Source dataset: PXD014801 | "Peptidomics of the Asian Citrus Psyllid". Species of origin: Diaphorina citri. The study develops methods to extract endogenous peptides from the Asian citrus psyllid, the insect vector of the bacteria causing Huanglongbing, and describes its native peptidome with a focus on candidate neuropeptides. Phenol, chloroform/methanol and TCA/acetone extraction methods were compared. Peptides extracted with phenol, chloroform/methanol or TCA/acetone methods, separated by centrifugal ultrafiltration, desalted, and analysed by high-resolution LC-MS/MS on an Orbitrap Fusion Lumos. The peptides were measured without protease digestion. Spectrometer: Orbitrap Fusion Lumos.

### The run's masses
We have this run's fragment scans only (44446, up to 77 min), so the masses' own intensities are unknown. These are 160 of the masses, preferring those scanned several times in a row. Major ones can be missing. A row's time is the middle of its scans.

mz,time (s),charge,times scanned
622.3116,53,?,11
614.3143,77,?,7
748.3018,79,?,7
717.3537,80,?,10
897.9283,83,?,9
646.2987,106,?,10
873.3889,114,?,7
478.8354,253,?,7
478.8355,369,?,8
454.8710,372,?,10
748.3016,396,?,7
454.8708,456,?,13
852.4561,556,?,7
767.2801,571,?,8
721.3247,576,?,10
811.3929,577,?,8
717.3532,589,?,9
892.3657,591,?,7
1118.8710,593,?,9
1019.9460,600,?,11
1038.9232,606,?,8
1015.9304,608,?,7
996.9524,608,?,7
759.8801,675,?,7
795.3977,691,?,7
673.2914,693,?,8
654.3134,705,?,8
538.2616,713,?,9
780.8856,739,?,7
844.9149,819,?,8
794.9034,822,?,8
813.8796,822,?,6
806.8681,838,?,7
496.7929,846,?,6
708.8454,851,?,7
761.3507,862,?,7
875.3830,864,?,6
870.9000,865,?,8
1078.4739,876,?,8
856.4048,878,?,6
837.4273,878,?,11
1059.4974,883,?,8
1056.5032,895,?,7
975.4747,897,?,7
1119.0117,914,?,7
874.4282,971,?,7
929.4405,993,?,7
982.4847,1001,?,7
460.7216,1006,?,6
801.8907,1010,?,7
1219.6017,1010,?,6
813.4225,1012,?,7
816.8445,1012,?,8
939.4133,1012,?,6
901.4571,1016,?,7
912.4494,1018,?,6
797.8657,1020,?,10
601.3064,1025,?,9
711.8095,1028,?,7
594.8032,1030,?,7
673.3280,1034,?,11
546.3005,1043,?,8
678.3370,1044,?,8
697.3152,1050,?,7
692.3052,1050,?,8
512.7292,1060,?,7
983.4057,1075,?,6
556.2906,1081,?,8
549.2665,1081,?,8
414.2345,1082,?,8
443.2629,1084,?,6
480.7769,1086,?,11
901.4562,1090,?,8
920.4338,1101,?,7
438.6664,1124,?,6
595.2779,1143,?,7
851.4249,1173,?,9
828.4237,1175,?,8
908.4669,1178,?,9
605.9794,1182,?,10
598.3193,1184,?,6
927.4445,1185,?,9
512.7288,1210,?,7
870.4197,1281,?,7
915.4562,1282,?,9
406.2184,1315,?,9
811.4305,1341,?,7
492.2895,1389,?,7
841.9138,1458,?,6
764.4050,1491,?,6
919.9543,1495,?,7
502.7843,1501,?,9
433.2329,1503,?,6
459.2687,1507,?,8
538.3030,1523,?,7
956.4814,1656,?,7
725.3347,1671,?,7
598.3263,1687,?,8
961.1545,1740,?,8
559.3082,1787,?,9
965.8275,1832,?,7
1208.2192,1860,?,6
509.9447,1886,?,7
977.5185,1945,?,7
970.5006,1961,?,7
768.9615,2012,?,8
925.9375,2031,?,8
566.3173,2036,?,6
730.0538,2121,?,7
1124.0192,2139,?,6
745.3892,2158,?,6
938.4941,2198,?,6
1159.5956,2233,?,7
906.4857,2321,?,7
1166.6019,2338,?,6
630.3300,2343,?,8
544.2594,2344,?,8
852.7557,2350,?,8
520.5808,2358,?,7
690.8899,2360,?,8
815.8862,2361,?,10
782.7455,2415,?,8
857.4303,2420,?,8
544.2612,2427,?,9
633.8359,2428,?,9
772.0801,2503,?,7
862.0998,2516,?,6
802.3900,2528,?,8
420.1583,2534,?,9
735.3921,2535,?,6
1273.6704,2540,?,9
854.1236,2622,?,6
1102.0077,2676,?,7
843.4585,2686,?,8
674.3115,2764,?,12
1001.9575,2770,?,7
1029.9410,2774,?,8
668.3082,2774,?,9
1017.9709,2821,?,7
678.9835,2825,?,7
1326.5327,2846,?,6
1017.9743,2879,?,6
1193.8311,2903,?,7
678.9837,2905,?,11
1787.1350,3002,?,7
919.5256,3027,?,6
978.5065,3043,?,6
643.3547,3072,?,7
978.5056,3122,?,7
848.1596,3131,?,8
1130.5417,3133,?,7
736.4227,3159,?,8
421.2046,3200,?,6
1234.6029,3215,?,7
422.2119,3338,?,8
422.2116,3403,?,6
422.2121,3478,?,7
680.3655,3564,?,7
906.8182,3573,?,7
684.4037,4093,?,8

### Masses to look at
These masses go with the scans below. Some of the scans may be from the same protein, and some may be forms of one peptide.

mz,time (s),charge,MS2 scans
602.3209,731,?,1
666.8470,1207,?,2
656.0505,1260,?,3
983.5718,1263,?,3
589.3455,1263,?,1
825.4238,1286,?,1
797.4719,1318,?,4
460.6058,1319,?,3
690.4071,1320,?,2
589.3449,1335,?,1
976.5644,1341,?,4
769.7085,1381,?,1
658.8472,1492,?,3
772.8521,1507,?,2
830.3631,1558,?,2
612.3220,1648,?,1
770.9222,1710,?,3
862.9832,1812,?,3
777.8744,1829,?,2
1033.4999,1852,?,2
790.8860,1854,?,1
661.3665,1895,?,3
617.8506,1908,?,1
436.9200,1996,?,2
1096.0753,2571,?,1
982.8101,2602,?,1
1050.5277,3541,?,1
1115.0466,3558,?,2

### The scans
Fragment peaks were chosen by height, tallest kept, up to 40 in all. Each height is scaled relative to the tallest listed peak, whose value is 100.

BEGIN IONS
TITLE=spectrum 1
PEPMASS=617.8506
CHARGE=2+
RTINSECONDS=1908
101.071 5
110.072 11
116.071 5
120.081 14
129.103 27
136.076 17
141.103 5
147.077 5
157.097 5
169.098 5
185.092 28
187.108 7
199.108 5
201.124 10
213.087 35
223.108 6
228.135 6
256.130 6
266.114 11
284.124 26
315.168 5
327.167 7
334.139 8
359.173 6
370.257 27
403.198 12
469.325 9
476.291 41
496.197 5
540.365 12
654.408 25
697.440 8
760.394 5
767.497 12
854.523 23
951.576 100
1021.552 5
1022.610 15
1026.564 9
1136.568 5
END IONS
Proposed peptide: DPAPSLNAVPRV-(amid)
Conf.: firm
Protein: Spermine oxidase-like isoform X1 (LOC103519269, A0A1S4EN64)
Assigned peaks: 370.257: y3, 469.325: y4, 540.365: y5, 654.408: y6, 767.497: y7, 854.523: y8, 951.576: y9, 476.291: y9++, 1022.610: y10, 213.087: b2, 284.124: b3, 266.114: b3-H2O, 185.092: a2, 256.130: a3, 141.103: PA-CO internal, 169.098: PA internal, 201.124: SL internal, 228.135: LN internal, 315.168: SLN internal

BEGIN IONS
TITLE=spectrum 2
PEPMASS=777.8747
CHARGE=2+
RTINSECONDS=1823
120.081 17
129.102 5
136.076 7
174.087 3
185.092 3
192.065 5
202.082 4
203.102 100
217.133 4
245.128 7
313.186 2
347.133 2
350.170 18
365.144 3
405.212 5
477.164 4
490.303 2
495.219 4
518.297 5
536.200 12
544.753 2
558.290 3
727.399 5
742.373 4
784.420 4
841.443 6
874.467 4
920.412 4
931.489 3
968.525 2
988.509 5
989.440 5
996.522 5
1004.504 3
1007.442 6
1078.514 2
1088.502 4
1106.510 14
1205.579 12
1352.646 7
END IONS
Proposed peptide: NSYGGPSKESVVFPS
Conf.: firm
Protein: Protein yellow-like (LOC103513958, A0A1S3D9F2)
Assigned peaks: 203.102: y2, 350.170: y3, 202.082: b2, 365.144: b3, 920.412: b9, 1007.442: b10, 1106.510: b11, 1205.579: b12, 1352.646: b13, 185.092: y2-H2O, 874.467: y8-H2O, 558.290: y11-H2O++, 347.133: b3-H2O, 989.440: b10-H2O, 495.219: b10-H2O++, 1088.502: b11-H2O, 544.753: b11-H2O++, 174.087: a2, 1078.514: a11, 217.133: FP-CO internal, 245.128: FP internal, 313.186: PSK internal, 120.081: imm F, 136.076: imm Y

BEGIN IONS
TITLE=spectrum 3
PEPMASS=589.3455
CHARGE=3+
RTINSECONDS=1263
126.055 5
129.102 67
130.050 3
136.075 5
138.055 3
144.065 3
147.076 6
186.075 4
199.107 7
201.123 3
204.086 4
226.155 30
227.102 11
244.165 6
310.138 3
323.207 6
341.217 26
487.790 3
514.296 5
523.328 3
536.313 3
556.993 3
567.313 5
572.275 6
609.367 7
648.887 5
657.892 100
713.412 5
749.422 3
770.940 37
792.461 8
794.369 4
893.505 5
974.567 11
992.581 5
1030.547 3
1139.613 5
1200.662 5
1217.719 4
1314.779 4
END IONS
Proposed peptide: PKPEPPKVTPKPEPPK
Conf.: firm
Protein: ER degradation-enhancing alpha-mannosidase-like protein 1 (LOC103510601, A0A3Q0IWM0)
Assigned peaks: 244.165: y2, 341.217: y3, 567.313: y5, 792.461: y7, 893.505: y8, 992.581: y9, 1217.719: y11, 609.367: y11++, 1314.779: y12, 657.892: y12++, 770.940: y14++, 514.296: y14+++, 556.993: y15+++, 226.155: b2, 323.207: b3, 974.567: b9, 487.790: b9++, 536.313: b10++, 648.887: b12++, 713.412: b13++, 129.102: y1-H2O, 199.107: TP internal, 201.123: VT internal, 227.102: PE internal

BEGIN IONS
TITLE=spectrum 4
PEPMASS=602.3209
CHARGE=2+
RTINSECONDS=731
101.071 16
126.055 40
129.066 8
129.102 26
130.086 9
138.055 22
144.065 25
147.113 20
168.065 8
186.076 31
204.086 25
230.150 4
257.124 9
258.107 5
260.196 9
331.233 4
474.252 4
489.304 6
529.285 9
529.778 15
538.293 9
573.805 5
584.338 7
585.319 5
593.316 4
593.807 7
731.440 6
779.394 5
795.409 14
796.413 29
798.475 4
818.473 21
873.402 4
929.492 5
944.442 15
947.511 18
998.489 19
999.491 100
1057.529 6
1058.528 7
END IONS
Proposed peptide: GAQESNKSAAIK
Conf.: firm
Protein: Calcium/calmodulin-dependent protein kinase type 1-like (LOC103508598, A0A3Q0IRS2)
Assigned peaks: 147.113: y1, 260.196: y2, 331.233: y3, 489.304: y5, 731.440: y7, 818.473: y8, 947.511: y9, 538.293: y10++, 573.805: y11++, 129.066: b2, 257.124: b3, 873.402: b9, 944.442: b10, 1057.529: b11, 129.102: y1-H2O, 130.086: y1-NH3, 529.285: y10-H2O++, 529.778: y10-NH3++, 101.071: a2, 593.316: precursor-H2O++, 593.807: precursor-NH3++, 1058.528: b11 isotope

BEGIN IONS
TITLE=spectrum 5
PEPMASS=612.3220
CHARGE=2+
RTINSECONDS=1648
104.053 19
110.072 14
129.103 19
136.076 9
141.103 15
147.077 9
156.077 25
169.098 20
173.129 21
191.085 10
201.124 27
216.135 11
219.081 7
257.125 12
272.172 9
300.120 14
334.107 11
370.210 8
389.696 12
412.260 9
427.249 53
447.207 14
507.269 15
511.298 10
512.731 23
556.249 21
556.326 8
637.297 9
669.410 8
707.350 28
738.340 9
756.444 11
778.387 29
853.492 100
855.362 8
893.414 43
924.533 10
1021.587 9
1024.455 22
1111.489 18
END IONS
Proposed peptide: SDPAPSLNAVPR
Conf.: firm
Protein: Spermine oxidase-like isoform X1 (LOC103519269, A0A1S4EN64)
Assigned peaks: 272.172: y2, 556.326: y5, 669.410: y6, 756.444: y7, 853.492: y8, 427.249: y8++, 924.533: y9, 1021.587: y10, 511.298: y10++, 300.120: b3, 370.210: y7-NH3++

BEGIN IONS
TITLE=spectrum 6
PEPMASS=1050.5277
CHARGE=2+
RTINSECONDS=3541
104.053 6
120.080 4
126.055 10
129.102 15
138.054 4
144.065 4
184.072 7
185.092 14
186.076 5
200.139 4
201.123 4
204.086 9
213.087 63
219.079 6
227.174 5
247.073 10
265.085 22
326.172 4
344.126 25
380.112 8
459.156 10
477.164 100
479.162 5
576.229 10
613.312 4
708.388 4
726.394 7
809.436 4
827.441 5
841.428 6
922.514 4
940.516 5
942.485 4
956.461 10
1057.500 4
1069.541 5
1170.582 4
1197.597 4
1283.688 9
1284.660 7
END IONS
Proposed peptide: LLTPDLSSLLDDIQVPDMD
Conf.: good
Protein: LOW QUALITY PROTEIN: tachykinins (LOC113472958, A0A3Q0JJI7)
Assigned peaks: 265.085: y2, 380.112: y3, 477.164: y4, 576.229: y5, 227.174: b2, 827.441: b8, 940.516: b9, 1283.688: b12, 247.073: y2-H2O, 459.156: y4-H2O, 809.436: b8-H2O, 922.514: b9-H2O, 185.092: PD-CO internal, 201.123: LS internal, 213.087: PD internal, 326.172: PDL internal, 344.126: PDM internal, 613.312: PDLSSL internal, 104.053: imm M

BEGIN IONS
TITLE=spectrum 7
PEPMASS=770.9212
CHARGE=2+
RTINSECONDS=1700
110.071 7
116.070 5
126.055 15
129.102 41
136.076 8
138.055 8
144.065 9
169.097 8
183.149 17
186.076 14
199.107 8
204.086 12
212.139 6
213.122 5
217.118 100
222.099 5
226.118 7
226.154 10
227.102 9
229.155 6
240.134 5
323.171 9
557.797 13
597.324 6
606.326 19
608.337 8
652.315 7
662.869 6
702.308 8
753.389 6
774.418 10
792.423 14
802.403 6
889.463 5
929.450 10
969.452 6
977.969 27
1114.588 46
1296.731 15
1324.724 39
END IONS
Proposed peptide: KPSPPTPSPPQPIPT
Conf.: firm
Protein: ER degradation-enhancing alpha-mannosidase-like protein 1 (LOC103510601, A0A3Q0IWM0)
Assigned peaks: 217.118: y2, 226.154: b2, 608.337: b6, 792.423: b8, 1114.588: b11, 557.797: b11++, 606.326: b12++, 1324.724: b13, 662.869: b13++, 199.107: y2-H2O, 774.418: b8-H2O, 597.324: b12-H2O++, 1296.731: a13, 226.118: PQ internal, 323.171: PPQ internal

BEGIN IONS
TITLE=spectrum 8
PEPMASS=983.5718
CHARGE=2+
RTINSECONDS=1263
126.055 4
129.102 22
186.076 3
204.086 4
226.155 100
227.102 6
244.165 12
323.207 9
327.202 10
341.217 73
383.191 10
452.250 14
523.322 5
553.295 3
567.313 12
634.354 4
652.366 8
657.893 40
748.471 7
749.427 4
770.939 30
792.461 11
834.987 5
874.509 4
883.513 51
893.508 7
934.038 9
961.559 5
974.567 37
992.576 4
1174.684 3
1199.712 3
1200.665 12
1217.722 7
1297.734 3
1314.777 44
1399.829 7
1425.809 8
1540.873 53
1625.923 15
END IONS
Compared with scan 3, the neutral mass is about 200.11 Da heavier. Shared peaks include scan 3's y5, y7, y8, y9, y11, y12, y12++ and y14++. Moved by the same mass: scan 3's b3 to 523.322 (b5 here), b9 to 1174.684 (b11 here).
Proposed peptide: VTPKPEPPKVTPKPEPPK
Conf.: firm
Protein: ER degradation-enhancing alpha-mannosidase-like protein 1 (LOC103510601, A0A3Q0IWM0)
Assigned peaks: 244.165: y2, 341.217: y3, 567.313: y5, 792.461: y7, 893.508: y8, 992.576: y9, 1217.722: y11, 1314.777: y12, 657.893: y12++, 1540.873: y14, 770.939: y14++, 834.987: y15++, 883.513: y16++, 934.038: y17++, 523.322: b5, 652.366: b6, 974.567: b9, 1174.684: b11, 1399.829: b13, 1625.923: b15, 129.102: y1-H2O, 226.155: y2-H2O, 323.207: y3-H2O, 452.250: y4-H2O, 1199.712: y11-H2O, 1425.809: y13-H2O, 874.509: y16-H2O++, 634.354: b6-H2O, 227.102: PE internal, 327.202: TPK internal

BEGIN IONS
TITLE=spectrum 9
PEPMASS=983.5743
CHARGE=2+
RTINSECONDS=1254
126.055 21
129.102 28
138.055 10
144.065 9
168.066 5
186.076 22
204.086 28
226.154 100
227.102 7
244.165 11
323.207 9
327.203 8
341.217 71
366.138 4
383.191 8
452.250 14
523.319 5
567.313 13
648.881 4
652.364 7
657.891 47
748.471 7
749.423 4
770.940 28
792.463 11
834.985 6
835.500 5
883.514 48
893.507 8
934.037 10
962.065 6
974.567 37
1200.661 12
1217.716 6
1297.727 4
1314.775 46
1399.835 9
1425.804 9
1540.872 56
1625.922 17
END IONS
Same precursor as scan 8 and at about the same time. Recurring here: scan 8's y11, y12, y12++, y14, y14++, y15++, y16++ and y17++.
Proposed peptide: VTPKPEPPKVTPKPEPPK
Conf.: firm
Protein: ER degradation-enhancing alpha-mannosidase-like protein 1 (LOC103510601, A0A3Q0IWM0)
Assigned peaks: 244.165: y2, 341.217: y3, 567.313: y5, 792.463: y7, 893.507: y8, 1217.716: y11, 1314.775: y12, 657.891: y12++, 1540.872: y14, 770.940: y14++, 834.985: y15++, 883.514: y16++, 934.037: y17++, 523.319: b5, 652.364: b6, 749.423: b7, 974.567: b9, 1399.835: b13, 1625.922: b15, 129.102: y1-H2O, 226.154: y2-H2O, 323.207: y3-H2O, 452.250: y4-H2O, 648.881: y12-H2O++, 1425.804: y13-H2O, 227.102: PE internal, 327.203: TPK internal

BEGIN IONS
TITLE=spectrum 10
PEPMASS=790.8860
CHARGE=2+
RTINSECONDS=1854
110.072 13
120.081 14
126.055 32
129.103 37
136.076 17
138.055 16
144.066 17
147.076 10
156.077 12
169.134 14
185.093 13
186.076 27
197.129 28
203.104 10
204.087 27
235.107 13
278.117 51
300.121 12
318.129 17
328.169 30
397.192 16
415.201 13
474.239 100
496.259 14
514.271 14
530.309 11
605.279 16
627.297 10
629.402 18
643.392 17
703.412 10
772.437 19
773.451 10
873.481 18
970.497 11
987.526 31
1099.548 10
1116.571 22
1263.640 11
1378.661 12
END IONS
Proposed peptide: TTDFENTELNQIR
Conf.: firm
Protein: Uncharacterized protein LOC103514764 (LOC103514764, A0A3Q0J478)
Assigned peaks: 530.309: y4, 643.392: y5, 772.437: y6, 873.481: y7, 987.526: y8, 1116.571: y9, 1263.640: y10, 1378.661: y11, 203.104: b2, 318.129: b3, 970.497: y8-NH3, 1099.548: y9-NH3, 185.093: b2-H2O, 300.121: b3-H2O, 120.081: imm F

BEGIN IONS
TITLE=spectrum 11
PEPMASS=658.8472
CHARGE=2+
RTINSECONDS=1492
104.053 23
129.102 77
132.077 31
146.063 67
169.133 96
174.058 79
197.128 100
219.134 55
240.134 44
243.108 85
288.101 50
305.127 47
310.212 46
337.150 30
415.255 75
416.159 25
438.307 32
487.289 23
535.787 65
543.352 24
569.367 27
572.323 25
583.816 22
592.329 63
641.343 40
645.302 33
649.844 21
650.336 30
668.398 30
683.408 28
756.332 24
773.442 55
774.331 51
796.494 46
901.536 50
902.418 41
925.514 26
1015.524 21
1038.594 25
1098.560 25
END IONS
Proposed peptide: (ac)-MNQKTEKPVLS
Conf.: firm
Protein: Protein krasavietz-like (LOC103514908, A0A3Q0J541)
Assigned peaks: 219.134: y2, 415.255: y4, 543.352: y5, 773.442: y7, 901.536: y8, 572.323: y10++, 174.058: b1, 288.101: b2, 416.159: b3, 645.302: b5, 1098.560: b9, 756.332: b6-H2O, 146.063: a1, 649.844: precursor-H2O++, 650.336: precursor-NH3++, 169.133: PV-CO internal, 197.128: PV internal, 243.108: NQ internal, 310.212: PVL internal, 438.307: KPVL internal, 487.289: KTEK internal, 104.053: imm M

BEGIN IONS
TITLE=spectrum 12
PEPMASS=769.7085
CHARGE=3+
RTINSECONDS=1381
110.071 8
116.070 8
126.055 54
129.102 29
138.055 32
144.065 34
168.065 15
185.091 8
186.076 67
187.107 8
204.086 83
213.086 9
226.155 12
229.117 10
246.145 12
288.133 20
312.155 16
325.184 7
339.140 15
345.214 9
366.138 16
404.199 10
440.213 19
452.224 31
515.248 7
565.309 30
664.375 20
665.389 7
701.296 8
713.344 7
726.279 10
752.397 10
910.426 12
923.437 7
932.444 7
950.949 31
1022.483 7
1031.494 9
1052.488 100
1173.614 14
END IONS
Proposed peptide: DPVQPKSPEENQPKDSSPTNI
Conf.: good
Protein: OPA3-like protein CG13603 (LOC103516403, A0A1S3DEU5)
Assigned peaks: 246.145: y2, 213.086: b2, 312.155: b3, 440.213: b4, 752.397: b7, 932.444: b17++, 1031.494: b19++, 229.117: y2-NH3, 923.437: b17-H2O++, 1022.483: b19-H2O++, 185.091: a2

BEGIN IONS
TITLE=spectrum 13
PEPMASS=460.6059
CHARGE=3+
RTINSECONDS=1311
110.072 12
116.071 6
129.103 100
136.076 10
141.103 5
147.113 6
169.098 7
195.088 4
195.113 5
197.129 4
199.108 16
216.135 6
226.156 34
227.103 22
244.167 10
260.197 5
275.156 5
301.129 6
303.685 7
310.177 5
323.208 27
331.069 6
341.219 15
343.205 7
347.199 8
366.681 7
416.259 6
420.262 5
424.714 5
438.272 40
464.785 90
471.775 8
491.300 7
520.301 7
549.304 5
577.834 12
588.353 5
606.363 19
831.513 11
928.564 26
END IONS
Proposed peptide: PKPEPPKPAPPPK
Conf.: firm
Protein: ER degradation-enhancing alpha-mannosidase-like protein 1 (LOC103510601, A0A3Q0IWM0)
Assigned peaks: 147.113: y1, 244.167: y2, 341.219: y3, 438.272: y4, 606.363: y6, 303.685: y6++, 831.513: y8, 416.259: y8++, 928.564: y9, 464.785: y9++, 577.834: y11++, 226.156: b2, 323.208: b3, 549.304: b5, 275.156: b5++, 471.775: b9++, 520.301: b10++, 129.103: y1-H2O, 420.262: y4-H2O, 141.103: PA-CO internal, 169.098: PA internal, 195.113: PP internal, 199.108: PE-CO internal, 227.103: PE internal, 491.300: PPKPA internal, 588.353: PPKPAP internal

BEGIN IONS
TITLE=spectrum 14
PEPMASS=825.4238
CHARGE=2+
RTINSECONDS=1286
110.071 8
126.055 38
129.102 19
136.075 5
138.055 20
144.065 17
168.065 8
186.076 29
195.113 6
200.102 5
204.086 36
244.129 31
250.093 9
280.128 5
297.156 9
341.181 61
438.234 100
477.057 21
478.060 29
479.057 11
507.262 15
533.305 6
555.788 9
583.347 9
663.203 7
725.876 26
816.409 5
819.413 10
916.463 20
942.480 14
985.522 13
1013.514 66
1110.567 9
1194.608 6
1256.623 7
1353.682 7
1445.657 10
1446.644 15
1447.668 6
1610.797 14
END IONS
Proposed peptide: QAPPPLQSQGHAPPPQ
Conf.: good
Protein: GATA zinc finger domain-containing protein 10-like (LOC103520656, A0A3Q0JGB3)
Assigned peaks: 244.129: y2, 341.181: y3, 438.234: y4, 1256.623: y12, 1353.682: y13, 725.876: y14++, 200.102: b2, 297.156: b3, 280.128: b3-NH3, 1194.608: b12-H2O, 816.409: precursor-H2O++, 533.305: PPPLQ internal, 110.071: imm H

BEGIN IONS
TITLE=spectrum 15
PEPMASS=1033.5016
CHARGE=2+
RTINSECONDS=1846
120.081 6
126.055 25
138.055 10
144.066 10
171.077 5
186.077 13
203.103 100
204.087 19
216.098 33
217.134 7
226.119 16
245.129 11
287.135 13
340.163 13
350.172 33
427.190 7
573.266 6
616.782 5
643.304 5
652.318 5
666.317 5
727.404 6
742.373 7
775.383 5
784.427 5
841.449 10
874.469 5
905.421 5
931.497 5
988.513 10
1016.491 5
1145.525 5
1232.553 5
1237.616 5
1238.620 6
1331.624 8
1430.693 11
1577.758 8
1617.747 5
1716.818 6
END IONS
Compared with scan 2, this peptide measures about 511.25 Da heavier. The peaks in common include scan 2's y2 and y3. Shifted by that mass: that scan's b11 to 1617.747 (b17 here), b12 to 1716.818 (b18 here).
Proposed peptide: SGAAPQNSYGGPSKESVVFPS
Conf.: good
Protein: Protein yellow-like (LOC103513958, A0A1S3D9F2)
Assigned peaks: 203.103: y2, 350.172: y3, 216.098: b3, 287.135: b4, 1617.747: b17, 1716.818: b18, 874.469: y8-H2O, 217.134: FP-CO internal, 226.119: PQ internal, 245.129: FP internal, 340.163: PQN internal, 120.081: imm F

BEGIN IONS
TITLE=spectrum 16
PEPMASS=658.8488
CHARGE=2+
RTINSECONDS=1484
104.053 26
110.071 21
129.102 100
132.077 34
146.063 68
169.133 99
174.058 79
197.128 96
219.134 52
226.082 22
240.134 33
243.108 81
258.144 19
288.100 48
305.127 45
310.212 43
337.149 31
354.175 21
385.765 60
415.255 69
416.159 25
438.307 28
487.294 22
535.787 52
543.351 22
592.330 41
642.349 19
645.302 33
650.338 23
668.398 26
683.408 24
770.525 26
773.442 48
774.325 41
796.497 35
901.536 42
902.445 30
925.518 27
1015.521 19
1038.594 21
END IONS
Same precursor as scan 11 and at about the same time. Shared peaks include that scan's b2, b3, b5, y2, y4, y5, y7 and y8.
Proposed peptide: (ac)-MNQKTEKPVLS
Conf.: firm
Protein: Protein krasavietz-like (LOC103514908, A0A3Q0J541)
Assigned peaks: 219.134: y2, 415.255: y4, 543.351: y5, 773.442: y7, 901.536: y8, 174.058: b1, 288.100: b2, 416.159: b3, 645.302: b5, 902.445: b7, 146.063: a1, 650.338: precursor-NH3++, 310.212: PVL internal, 438.307: KPVL internal, 104.053: imm M

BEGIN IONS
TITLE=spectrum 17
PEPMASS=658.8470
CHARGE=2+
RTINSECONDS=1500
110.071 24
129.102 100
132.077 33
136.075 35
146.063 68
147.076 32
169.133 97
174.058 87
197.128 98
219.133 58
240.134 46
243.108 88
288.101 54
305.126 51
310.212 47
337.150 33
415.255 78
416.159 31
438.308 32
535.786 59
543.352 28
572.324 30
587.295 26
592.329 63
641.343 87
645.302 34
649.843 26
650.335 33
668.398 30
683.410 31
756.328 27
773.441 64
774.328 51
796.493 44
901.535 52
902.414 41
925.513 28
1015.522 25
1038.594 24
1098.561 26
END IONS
Same precursor as scan 11 and at about the same time. The peaks in common include scan 11's b5, b9, y2, y4, y5, y7, y8 and y10++.
Proposed peptide: (ac)-MNQKTEKPVLS
Conf.: firm
Protein: Protein krasavietz-like (LOC103514908, A0A3Q0J541)
Assigned peaks: 219.133: y2, 415.255: y4, 543.352: y5, 773.441: y7, 901.535: y8, 572.324: y10++, 174.058: b1, 288.101: b2, 416.159: b3, 645.302: b5, 1098.561: b9, 756.328: b6-H2O, 146.063: a1, 649.843: precursor-H2O++, 650.335: precursor-NH3++, 310.212: PVL internal, 438.308: KPVL internal

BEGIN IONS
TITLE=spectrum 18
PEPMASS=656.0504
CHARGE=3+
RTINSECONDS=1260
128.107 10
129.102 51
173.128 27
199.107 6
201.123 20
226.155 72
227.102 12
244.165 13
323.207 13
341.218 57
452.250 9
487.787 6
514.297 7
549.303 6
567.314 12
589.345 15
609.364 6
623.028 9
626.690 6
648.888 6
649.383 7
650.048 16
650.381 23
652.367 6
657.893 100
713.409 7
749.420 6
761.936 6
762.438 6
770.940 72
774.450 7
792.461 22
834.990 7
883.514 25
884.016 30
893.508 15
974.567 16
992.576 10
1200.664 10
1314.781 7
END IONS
The same neutral mass as scan 8, in a different charge state and at about the same time. Shared peaks include that scan's y7, y8, y9, y12, y12++, y14++, y15++ and y16++.
Proposed peptide: VTPKPEPPKVTPKPEPPK
Conf.: firm
Protein: ER degradation-enhancing alpha-mannosidase-like protein 1 (LOC103510601, A0A3Q0IWM0)
Assigned peaks: 244.165: y2, 341.218: y3, 567.314: y5, 792.461: y7, 893.508: y8, 992.576: y9, 609.364: y11++, 1314.781: y12, 657.893: y12++, 770.940: y14++, 834.990: y15++, 883.514: y16++, 589.345: y16+++, 623.028: y17+++, 201.123: b2, 652.367: b6, 749.420: b7, 974.567: b9, 487.787: b9++, 129.102: y1-H2O, 226.155: y2-H2O, 323.207: y3-H2O, 452.250: y4-H2O, 549.303: y5-H2O, 774.450: y7-H2O, 648.888: y12-H2O++, 649.383: y12-NH3++, 713.409: y13-H2O++, 761.936: y14-H2O++, 173.128: a2, 650.048: precursor-H2O+++, 650.381: precursor-NH3+++, 199.107: TP internal, 227.102: PE internal, 762.438: y14-H2O++ isotope, 884.016: y16++ isotope

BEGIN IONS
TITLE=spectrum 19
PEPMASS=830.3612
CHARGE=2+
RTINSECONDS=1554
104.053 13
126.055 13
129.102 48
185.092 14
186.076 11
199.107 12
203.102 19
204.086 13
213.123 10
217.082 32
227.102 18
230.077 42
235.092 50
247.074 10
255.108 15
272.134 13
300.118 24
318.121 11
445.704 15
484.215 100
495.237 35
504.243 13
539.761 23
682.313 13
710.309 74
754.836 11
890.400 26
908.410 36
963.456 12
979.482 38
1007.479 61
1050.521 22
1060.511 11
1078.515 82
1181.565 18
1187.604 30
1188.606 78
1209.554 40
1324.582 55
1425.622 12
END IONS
Proposed peptide: DRPDPEPTVAMDTTD
Conf.: firm
Protein: Proteasome subunit alpha type (LOC103512304, A0A3Q0IZJ2)
Assigned peaks: 235.092: y2, 272.134: b2, 484.215: b4, 710.309: b6, 908.410: b8, 1007.479: b9, 504.243: b9++, 1078.515: b10, 539.761: b10++, 1209.554: b11, 1324.582: b12, 1425.622: b13, 217.082: y2-H2O, 255.108: b2-NH3, 890.400: b8-H2O, 445.704: b8-H2O++, 495.237: b9-H2O++, 1060.511: b10-H2O, 754.836: b14-H2O++, 682.313: a6, 979.482: a9, 1050.521: a10, 1181.565: a11, 185.092: TT-H2O internal, 199.107: PT internal, 203.102: TT internal, 227.102: PE internal, 247.074: MD internal, 104.053: imm M

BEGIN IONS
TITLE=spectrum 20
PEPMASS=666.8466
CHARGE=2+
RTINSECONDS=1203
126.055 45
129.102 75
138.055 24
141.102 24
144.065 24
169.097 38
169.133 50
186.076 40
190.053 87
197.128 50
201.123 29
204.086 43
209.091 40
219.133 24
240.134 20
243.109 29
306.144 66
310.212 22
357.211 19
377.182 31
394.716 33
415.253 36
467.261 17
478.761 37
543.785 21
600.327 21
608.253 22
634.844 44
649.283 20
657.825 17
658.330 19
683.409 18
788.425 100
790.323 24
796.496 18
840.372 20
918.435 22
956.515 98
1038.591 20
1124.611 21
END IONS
Proposed peptide: no confident match

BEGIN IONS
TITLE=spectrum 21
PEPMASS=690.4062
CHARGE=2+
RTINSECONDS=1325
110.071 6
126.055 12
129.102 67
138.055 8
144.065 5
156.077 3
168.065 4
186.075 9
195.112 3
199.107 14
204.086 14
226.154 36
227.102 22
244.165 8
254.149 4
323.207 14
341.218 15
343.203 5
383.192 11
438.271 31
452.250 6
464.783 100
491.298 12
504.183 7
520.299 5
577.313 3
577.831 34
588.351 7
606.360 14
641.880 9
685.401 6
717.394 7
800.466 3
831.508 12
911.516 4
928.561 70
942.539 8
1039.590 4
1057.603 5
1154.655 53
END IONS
Same neutral mass as scan 13, in a different charge state and at about the same time. The peaks in common include that scan's y2, y3, y4, y6, y8, y9, y9++ and y11++.
Proposed peptide: PKPEPPKPAPPPK
Conf.: firm
Protein: ER degradation-enhancing alpha-mannosidase-like protein 1 (LOC103510601, A0A3Q0IWM0)
Assigned peaks: 244.165: y2, 341.218: y3, 438.271: y4, 606.360: y6, 831.508: y8, 928.561: y9, 464.783: y9++, 1057.603: y10, 1154.655: y11, 577.831: y11++, 641.880: y12++, 226.154: b2, 323.207: b3, 452.250: b4, 942.539: b9, 1039.590: b10, 520.299: b10++, 129.102: y1-H2O, 195.112: PP internal, 199.107: PE-CO internal, 227.102: PE internal, 491.298: PPKPA internal, 588.351: PPKPAP internal

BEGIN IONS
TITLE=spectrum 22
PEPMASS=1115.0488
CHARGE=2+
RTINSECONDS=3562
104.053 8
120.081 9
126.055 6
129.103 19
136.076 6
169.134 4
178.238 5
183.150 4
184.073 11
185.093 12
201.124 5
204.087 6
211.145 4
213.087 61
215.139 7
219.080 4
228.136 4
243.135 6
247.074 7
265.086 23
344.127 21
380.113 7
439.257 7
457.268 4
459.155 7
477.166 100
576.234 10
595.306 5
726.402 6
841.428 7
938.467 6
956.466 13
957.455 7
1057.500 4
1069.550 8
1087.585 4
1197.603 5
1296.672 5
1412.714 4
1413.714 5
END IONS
Compared with scan 6, this peptide measures about 129.04 Da heavier. Recurring here: scan 6's y2, y3, y4 and y5. Shifted by that mass: scan 6's b12 to 1412.714 (b13 here).
Proposed peptide: ELLTPDLSSLLDDIQVPDMD
Conf.: good
Protein: LOW QUALITY PROTEIN: tachykinins (LOC113472958, A0A3Q0JJI7)
Assigned peaks: 265.086: y2, 380.113: y3, 477.166: y4, 576.234: y5, 243.135: b2, 457.268: b4, 1412.714: b13, 247.074: y2-H2O, 459.155: y4-H2O, 439.257: b4-H2O, 215.139: a2, 185.093: PD-CO internal, 201.124: LS internal, 213.087: PD internal, 228.136: QV internal, 344.127: PDM internal, 104.053: imm M, 1413.714: b13 isotope

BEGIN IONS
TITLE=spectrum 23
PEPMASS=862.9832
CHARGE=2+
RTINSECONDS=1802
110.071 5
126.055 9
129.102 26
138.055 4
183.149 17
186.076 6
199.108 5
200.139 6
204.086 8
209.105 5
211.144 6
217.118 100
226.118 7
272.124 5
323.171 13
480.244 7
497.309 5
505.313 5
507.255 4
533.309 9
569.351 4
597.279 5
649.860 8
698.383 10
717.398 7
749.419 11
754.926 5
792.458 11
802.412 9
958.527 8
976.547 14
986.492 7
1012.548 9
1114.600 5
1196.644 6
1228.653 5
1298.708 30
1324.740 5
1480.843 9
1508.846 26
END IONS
Compared with scan 7, the neutral mass is about 184.12 Da heavier. Shared peaks include scan 7's y2. Shifted by that mass, divided by the ion's charge: scan 7's b6 to 792.458 (b8 here), b8 to 976.547 (b10 here), b11 to 1298.708 (b13 here), b11++ to 649.860 (b13++ here), b12++ to 698.383 (b14++ here).
Proposed peptide: IAKPSPPTPSPPQPIPT
Conf.: good
Protein: ER degradation-enhancing alpha-mannosidase-like protein 1 (LOC103510601, A0A3Q0IWM0)
Assigned peaks: 217.118: y2, 749.419: y7, 1228.653: y12, 497.309: b5, 792.458: b8, 976.547: b10, 1298.708: b13, 649.860: b13++, 698.383: b14++, 1508.846: b15, 754.926: b15++, 199.108: y2-H2O, 958.527: b10-H2O, 1480.843: a15, 183.149: PI-CO internal, 200.139: AK internal, 211.144: PI internal, 226.118: PQ internal, 323.171: PPQ internal, 480.244: PSPPT internal, 507.255: PSPPQ internal, 533.309: PPQPI internal

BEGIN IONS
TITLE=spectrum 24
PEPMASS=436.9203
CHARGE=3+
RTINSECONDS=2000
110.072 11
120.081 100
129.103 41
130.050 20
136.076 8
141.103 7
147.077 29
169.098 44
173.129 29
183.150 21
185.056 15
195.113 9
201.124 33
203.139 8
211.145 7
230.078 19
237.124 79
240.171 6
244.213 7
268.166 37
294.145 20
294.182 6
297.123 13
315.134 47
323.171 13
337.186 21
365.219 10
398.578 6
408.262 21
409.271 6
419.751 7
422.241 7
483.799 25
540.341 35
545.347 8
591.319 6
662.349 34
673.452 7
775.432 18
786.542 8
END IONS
Proposed peptide: DNLKRFLKFQ
Conf.: firm
Protein: Uncharacterized protein LOC113472388 (LOC113472388, A0A3Q0JHN8)
Assigned peaks: 147.077: y1, 294.145: y2, 422.241: y3, 268.166: y4++, 419.751: y6++, 483.799: y7++, 540.341: y8++, 398.578: y9+++, 230.078: b2, 130.050: y1-NH3, 120.081: imm F

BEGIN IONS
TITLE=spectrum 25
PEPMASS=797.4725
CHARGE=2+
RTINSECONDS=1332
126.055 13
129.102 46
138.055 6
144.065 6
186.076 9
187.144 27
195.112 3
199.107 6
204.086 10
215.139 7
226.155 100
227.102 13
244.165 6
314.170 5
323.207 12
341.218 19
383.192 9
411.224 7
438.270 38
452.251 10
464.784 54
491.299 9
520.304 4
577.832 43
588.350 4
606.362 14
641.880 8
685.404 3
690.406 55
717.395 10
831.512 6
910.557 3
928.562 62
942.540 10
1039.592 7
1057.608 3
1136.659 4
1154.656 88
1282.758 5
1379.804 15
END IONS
Against scan 21, this peptide measures about 214.13 Da heavier. The peaks in common include that scan's y6, y8, y9, y9++, y10, y11, y11++ and y12++.
Proposed peptide: TIPKPEPPKPAPPPK
Conf.: firm
Protein: ER degradation-enhancing alpha-mannosidase-like protein 1 (LOC103510601, A0A3Q0IWM0)
Assigned peaks: 244.165: y2, 341.218: y3, 438.270: y4, 606.362: y6, 831.512: y8, 928.562: y9, 464.784: y9++, 1057.608: y10, 1154.656: y11, 577.832: y11++, 1282.758: y12, 641.880: y12++, 1379.804: y13, 690.406: y13++, 215.139: b2, 129.102: y1-H2O, 226.155: y2-H2O, 323.207: y3-H2O, 1039.592: y10-H2O, 187.144: a2, 195.112: PP internal, 199.107: PE-CO internal, 227.102: PE internal, 452.251: PKPE internal, 491.299: PPKPA internal, 588.350: PPKPAP internal

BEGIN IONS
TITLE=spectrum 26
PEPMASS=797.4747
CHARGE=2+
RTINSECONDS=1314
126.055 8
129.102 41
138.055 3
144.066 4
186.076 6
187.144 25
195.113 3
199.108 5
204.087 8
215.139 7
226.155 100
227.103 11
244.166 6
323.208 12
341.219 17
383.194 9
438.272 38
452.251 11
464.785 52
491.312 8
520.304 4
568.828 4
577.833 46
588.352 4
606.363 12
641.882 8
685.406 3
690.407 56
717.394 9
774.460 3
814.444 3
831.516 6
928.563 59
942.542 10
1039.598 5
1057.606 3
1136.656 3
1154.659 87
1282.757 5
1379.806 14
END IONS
Same precursor as scan 25 and at about the same time. The peaks in common include scan 25's y9++, y10, y11, y11++, y12, y12++, y13 and y13++.
Proposed peptide: TIPKPEPPKPAPPPK
Conf.: firm
Protein: ER degradation-enhancing alpha-mannosidase-like protein 1 (LOC103510601, A0A3Q0IWM0)
Assigned peaks: 244.166: y2, 341.219: y3, 438.272: y4, 606.363: y6, 831.516: y8, 928.563: y9, 464.785: y9++, 1057.606: y10, 1154.659: y11, 577.833: y11++, 1282.757: y12, 641.882: y12++, 1379.806: y13, 690.407: y13++, 215.139: b2, 129.102: y1-H2O, 226.155: y2-H2O, 323.208: y3-H2O, 1039.598: y10-H2O, 1136.656: y11-H2O, 568.828: y11-H2O++, 187.144: a2, 195.113: PP internal, 199.108: PE-CO internal, 227.103: PE internal, 452.251: PKPE internal, 588.352: PPKPAP internal

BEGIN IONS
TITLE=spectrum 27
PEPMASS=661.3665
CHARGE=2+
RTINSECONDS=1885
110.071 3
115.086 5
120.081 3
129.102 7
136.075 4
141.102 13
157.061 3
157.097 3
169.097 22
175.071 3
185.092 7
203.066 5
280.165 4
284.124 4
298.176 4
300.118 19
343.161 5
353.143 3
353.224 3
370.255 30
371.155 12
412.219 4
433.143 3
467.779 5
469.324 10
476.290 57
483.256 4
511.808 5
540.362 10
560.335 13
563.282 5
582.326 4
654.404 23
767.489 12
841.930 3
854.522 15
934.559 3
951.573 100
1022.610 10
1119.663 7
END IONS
Relative to scan 1, this peptide measures about 87.03 Da heavier. Recurring here: scan 1's y4, y5, y6, y7, y8, y9, y9++ and y10. Moved by the same mass: that scan's b2 to 300.118 (b3 here), b3 to 371.155 (b4 here).
Proposed peptide: SDPAPSLNAVPRV-(amid)
Conf.: firm
Protein: Spermine oxidase-like isoform X1 (LOC103519269, A0A1S4EN64)
Assigned peaks: 370.255: y3, 469.324: y4, 540.362: y5, 654.404: y6, 767.489: y7, 854.522: y8, 951.573: y9, 476.290: y9++, 1022.610: y10, 511.808: y10++, 1119.663: y11, 560.335: y11++, 203.066: b2, 300.118: b3, 371.155: b4, 467.779: y9-NH3++, 353.143: b4-H2O, 175.071: a2, 343.161: a4, 141.102: PA-CO internal, 157.097: PS-CO internal, 169.097: PA internal, 185.092: PS internal, 280.165: PSL-H2O internal, 284.124: DPA internal, 298.176: PSL internal, 412.219: PSLN internal, 483.256: PSLNA internal, 582.326: PSLNAV internal

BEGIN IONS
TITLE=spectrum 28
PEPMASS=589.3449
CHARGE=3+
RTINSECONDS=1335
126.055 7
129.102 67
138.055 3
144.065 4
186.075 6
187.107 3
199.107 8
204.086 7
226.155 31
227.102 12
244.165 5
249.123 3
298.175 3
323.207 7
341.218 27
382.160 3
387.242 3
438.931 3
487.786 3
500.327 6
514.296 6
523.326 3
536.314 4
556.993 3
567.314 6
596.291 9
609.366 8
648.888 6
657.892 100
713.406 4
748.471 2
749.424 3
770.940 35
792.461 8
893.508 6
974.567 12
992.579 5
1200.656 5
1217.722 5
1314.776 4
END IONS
The same precursor as scan 3. Recurring here: that scan's y9, y11, y11++, y12, y12++, y14++, y14+++ and y15+++.
Proposed peptide: PKPEPPKVTPKPEPPK
Conf.: firm
Protein: ER degradation-enhancing alpha-mannosidase-like protein 1 (LOC103510601, A0A3Q0IWM0)
Assigned peaks: 244.165: y2, 341.218: y3, 567.314: y5, 792.461: y7, 893.508: y8, 992.579: y9, 1217.722: y11, 609.366: y11++, 1314.776: y12, 657.892: y12++, 770.940: y14++, 514.296: y14+++, 556.993: y15+++, 226.155: b2, 323.207: b3, 974.567: b9, 487.786: b9++, 536.314: b10++, 648.888: b12++, 713.406: b13++, 129.102: y1-H2O, 199.107: TP internal, 227.102: PE internal, 298.175: VTP internal, 523.326: PPKVT internal

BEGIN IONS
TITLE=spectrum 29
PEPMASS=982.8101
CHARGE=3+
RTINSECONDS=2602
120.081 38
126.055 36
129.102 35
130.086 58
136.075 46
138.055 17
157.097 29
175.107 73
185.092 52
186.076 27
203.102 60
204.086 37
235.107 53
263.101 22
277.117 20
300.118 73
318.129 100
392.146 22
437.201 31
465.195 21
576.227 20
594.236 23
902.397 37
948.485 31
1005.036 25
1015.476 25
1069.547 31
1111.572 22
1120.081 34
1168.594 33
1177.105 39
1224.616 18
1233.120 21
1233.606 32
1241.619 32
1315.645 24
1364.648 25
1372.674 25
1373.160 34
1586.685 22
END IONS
Proposed peptide: TTDFENTELNQIRQQLLKSNYNNY
Conf.: good
Protein: Uncharacterized protein LOC103514764 (LOC103514764, A0A3Q0J478)
Assigned peaks: 902.397: y7, 1015.476: y8, 948.485: y15++, 1005.036: y16++, 1069.547: y17++, 1120.081: y18++, 1177.105: y19++, 1241.619: y20++, 1372.674: y22++, 203.102: b2, 318.129: b3, 465.195: b4, 594.236: b5, 1111.572: y18-NH3++, 1168.594: y19-NH3++, 1233.120: y20-NH3++, 185.092: b2-H2O, 300.118: b3-H2O, 576.227: b5-H2O, 175.107: a2, 437.201: a4, 235.107: DF-CO internal, 263.101: DF internal, 277.117: FE internal, 392.146: DFE internal, 120.081: imm F, 136.075: imm Y

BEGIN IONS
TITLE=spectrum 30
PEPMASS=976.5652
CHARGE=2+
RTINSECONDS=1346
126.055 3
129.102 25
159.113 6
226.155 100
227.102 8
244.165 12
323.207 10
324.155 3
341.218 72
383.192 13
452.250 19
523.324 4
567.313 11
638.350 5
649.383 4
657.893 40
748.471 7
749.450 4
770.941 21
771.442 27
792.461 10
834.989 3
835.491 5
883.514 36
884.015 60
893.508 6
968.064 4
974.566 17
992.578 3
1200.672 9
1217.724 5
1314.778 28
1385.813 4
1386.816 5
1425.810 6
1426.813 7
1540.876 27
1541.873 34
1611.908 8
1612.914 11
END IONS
Against scan 3, the neutral mass is about 186.10 Da heavier. The peaks in common include that scan's y5, y7, y8, y9, y11, y12, y12++ and y14++.
Proposed peptide: SVPKPEPPKVTPKPEPPK
Conf.: firm
Protein: ER degradation-enhancing alpha-mannosidase-like protein 1 (LOC103510601, A0A3Q0IWM0)
Assigned peaks: 244.165: y2, 341.218: y3, 567.313: y5, 792.461: y7, 893.508: y8, 992.578: y9, 1217.724: y11, 1314.778: y12, 657.893: y12++, 1540.876: y14, 770.941: y14++, 834.989: y15++, 883.514: y16++, 638.350: b6, 1385.813: b13, 1611.908: b15, 129.102: y1-H2O, 226.155: y2-H2O, 323.207: y3-H2O, 452.250: y4-H2O, 974.566: y9-H2O, 649.383: y12-NH3++, 1425.810: y13-H2O, 159.113: a2, 227.102: PE internal, 324.155: PEP internal, 523.324: PPKVT internal, 771.442: y14++ isotope, 835.491: y15++ isotope, 884.015: y16++ isotope, 1386.816: b13 isotope, 1426.813: y13-H2O isotope, 1541.873: y14 isotope, 1612.914: b15 isotope

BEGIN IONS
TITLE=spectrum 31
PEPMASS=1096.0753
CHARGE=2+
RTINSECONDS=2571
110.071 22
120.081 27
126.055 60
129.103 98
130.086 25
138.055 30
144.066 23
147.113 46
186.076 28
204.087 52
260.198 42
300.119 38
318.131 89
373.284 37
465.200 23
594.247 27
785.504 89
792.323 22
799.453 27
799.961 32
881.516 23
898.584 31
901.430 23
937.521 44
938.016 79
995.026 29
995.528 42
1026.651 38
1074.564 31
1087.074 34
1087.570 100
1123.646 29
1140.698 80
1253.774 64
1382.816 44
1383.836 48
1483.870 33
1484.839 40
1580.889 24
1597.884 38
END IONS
Against scan 10, the neutral mass is about 610.38 Da heavier. Shared peaks include that scan's b3. Shifted by that mass: that scan's y4 to 1140.698 (y9 here), y5 to 1253.774 (y10 here), y6 to 1382.816 (y11 here), y7 to 1483.870 (y12 here), y8 to 1597.884 (y13 here).
Proposed peptide: TTDFENTELNQIRQQLLK
Conf.: firm
Protein: Uncharacterized protein LOC103514764 (LOC103514764, A0A3Q0J478)
Assigned peaks: 147.113: y1, 260.198: y2, 373.284: y3, 785.504: y6, 898.584: y7, 1026.651: y8, 1140.698: y9, 1253.774: y10, 1382.816: y11, 1483.870: y12, 1597.884: y13, 799.453: y13++, 937.521: y15++, 995.026: y16++, 318.131: b3, 465.200: b4, 594.247: b5, 129.103: y1-H2O, 130.086: y1-NH3, 1123.646: y9-NH3, 1580.889: y13-NH3, 300.119: b3-H2O, 901.430: b15-NH3++, 1087.074: precursor-H2O++, 1087.570: precursor-NH3++, 120.081: imm F, 799.961: y13++ isotope, 938.016: y15++ isotope, 995.528: y16++ isotope

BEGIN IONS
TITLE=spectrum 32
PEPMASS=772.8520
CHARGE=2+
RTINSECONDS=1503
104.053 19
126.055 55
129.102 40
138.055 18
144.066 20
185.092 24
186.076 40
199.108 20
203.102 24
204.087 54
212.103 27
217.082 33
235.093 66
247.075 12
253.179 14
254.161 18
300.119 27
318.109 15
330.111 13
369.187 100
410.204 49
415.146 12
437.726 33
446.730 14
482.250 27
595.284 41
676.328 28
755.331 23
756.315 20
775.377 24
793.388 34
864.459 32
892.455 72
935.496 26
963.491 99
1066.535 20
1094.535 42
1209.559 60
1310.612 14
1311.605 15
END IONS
Against scan 19, the neutral mass is about 115.02 Da lighter. The peaks in common include that scan's y2. Shifted by that mass, divided by the ion's charge: scan 19's b4 to 369.187 (b3 here), b6 to 595.284 (b5 here), b8 to 793.388 (b7 here), b9 to 892.455 (b8 here), b9++ to 446.730 (b8++ here).
Proposed peptide: RPDPEPTVAMDTTD
Conf.: firm
Protein: Proteasome subunit alpha type (LOC103512304, A0A3Q0IZJ2)
Assigned peaks: 235.093: y2, 254.161: b2, 369.187: b3, 595.284: b5, 793.388: b7, 892.455: b8, 446.730: b8++, 963.491: b9, 482.250: b9++, 1094.535: b10, 1209.559: b11, 1310.612: b12, 217.082: y2-H2O, 775.377: b7-H2O, 437.726: b8-H2O++, 864.459: a8, 935.496: a9, 1066.535: a10, 185.092: TT-H2O internal, 199.108: PT internal, 203.102: TT internal, 247.075: MD internal, 104.053: imm M, 1311.605: b12 isotope

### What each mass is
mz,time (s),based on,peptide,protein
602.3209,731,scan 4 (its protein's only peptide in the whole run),GAQESNKSAAIK,Calcium/calmodulin-dependent protein kinase type 1-like (A0A3Q0IRS2) (rests on one peptide)
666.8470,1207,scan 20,not assigned,-
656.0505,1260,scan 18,VTPKPEPPKVTPKPEPPK,ER degradation-enhancing alpha-mannosidase-like protein 1 (A0A3Q0IWM0)
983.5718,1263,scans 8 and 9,VTPKPEPPKVTPKPEPPK,ER degradation-enhancing alpha-mannosidase-like protein 1 (A0A3Q0IWM0)
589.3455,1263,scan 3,PKPEPPKVTPKPEPPK,ER degradation-enhancing alpha-mannosidase-like protein 1 (A0A3Q0IWM0)
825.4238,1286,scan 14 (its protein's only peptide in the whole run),QAPPPLQSQGHAPPPQ,GATA zinc finger domain-containing protein 10-like (A0A3Q0JGB3) (rests on one peptide)
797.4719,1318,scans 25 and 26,TIPKPEPPKPAPPPK,ER degradation-enhancing alpha-mannosidase-like protein 1 (A0A3Q0IWM0)
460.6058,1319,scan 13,PKPEPPKPAPPPK,ER degradation-enhancing alpha-mannosidase-like protein 1 (A0A3Q0IWM0)
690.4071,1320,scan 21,PKPEPPKPAPPPK,ER degradation-enhancing alpha-mannosidase-like protein 1 (A0A3Q0IWM0)
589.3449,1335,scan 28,PKPEPPKVTPKPEPPK,ER degradation-enhancing alpha-mannosidase-like protein 1 (A0A3Q0IWM0)
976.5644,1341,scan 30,SVPKPEPPKVTPKPEPPK,ER degradation-enhancing alpha-mannosidase-like protein 1 (A0A3Q0IWM0)
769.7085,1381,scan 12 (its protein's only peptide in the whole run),DPVQPKSPEENQPKDSSPTNI,OPA3-like protein CG13603 (A0A1S3DEU5) (rests on one peptide)
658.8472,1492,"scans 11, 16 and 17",(ac)-MNQKTEKPVLS,Protein krasavietz-like (A0A3Q0J541)
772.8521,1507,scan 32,RPDPEPTVAMDTTD,Proteasome subunit alpha type (A0A3Q0IZJ2)
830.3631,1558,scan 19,DRPDPEPTVAMDTTD,Proteasome subunit alpha type (A0A3Q0IZJ2)
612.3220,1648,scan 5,SDPAPSLNAVPR,Spermine oxidase-like isoform X1 (A0A1S4EN64)
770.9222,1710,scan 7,KPSPPTPSPPQPIPT,ER degradation-enhancing alpha-mannosidase-like protein 1 (A0A3Q0IWM0)
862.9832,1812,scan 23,IAKPSPPTPSPPQPIPT,ER degradation-enhancing alpha-mannosidase-like protein 1 (A0A3Q0IWM0)
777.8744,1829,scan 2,NSYGGPSKESVVFPS,Protein yellow-like (A0A1S3D9F2)
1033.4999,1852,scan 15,SGAAPQNSYGGPSKESVVFPS,Protein yellow-like (A0A1S3D9F2)
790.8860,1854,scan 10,TTDFENTELNQIR,Uncharacterized protein LOC103514764 (A0A3Q0J478)
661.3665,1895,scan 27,SDPAPSLNAVPRV-(amid),Spermine oxidase-like isoform X1 (A0A1S4EN64)
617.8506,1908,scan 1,DPAPSLNAVPRV-(amid),Spermine oxidase-like isoform X1 (A0A1S4EN64)
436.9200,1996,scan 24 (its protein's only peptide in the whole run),DNLKRFLKFQ,Uncharacterized protein LOC113472388 (A0A3Q0JHN8) (rests on one peptide)
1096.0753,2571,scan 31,TTDFENTELNQIRQQLLK,Uncharacterized protein LOC103514764 (A0A3Q0J478)
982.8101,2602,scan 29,TTDFENTELNQIRQQLLKSNYNNY,Uncharacterized protein LOC103514764 (A0A3Q0J478)
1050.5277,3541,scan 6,LLTPDLSSLLDDIQVPDMD,LOW QUALITY PROTEIN: tachykinins (A0A3Q0JJI7)
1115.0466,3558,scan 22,ELLTPDLSSLLDDIQVPDMD,LOW QUALITY PROTEIN: tachykinins (A0A3Q0JJI7)

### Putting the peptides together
- Scans 1, 5 and 27: 3 peptides of Spermine oxidase-like isoform X1 (LOC103519269, A0A1S4EN64). These scans cover residues 499-511 of its 512 residues.
- Scans 2 and 15: 2 peptides of Protein yellow-like (LOC103513958, A0A1S3D9F2). These scans cover residues 437-457 of its 457 residues.
- Scans 3, 7, 8, 9, 13, 18, 21, 23, 25, 26, 28 and 30: 7 peptides of ER degradation-enhancing alpha-mannosidase-like protein 1 (LOC103510601, A0A3Q0IWM0). These scans cover residues 342-358 and 376-417 of its 433 residues.
- Scans 6 and 22: 2 peptides of LOW QUALITY PROTEIN: tachykinins (LOC113472958, A0A3Q0JJI7). These scans cover residues 92-111 of its 199 residues.
- Scans 10, 29 and 31: 3 peptides of Uncharacterized protein LOC103514764 (LOC103514764, A0A3Q0J478). These scans cover residues 180-203 of its 603 residues.
- Scans 19 and 32: 2 peptides of Proteasome subunit alpha type (LOC103512304, A0A3Q0IZJ2). These scans cover residues 263-277 of its 277 residues.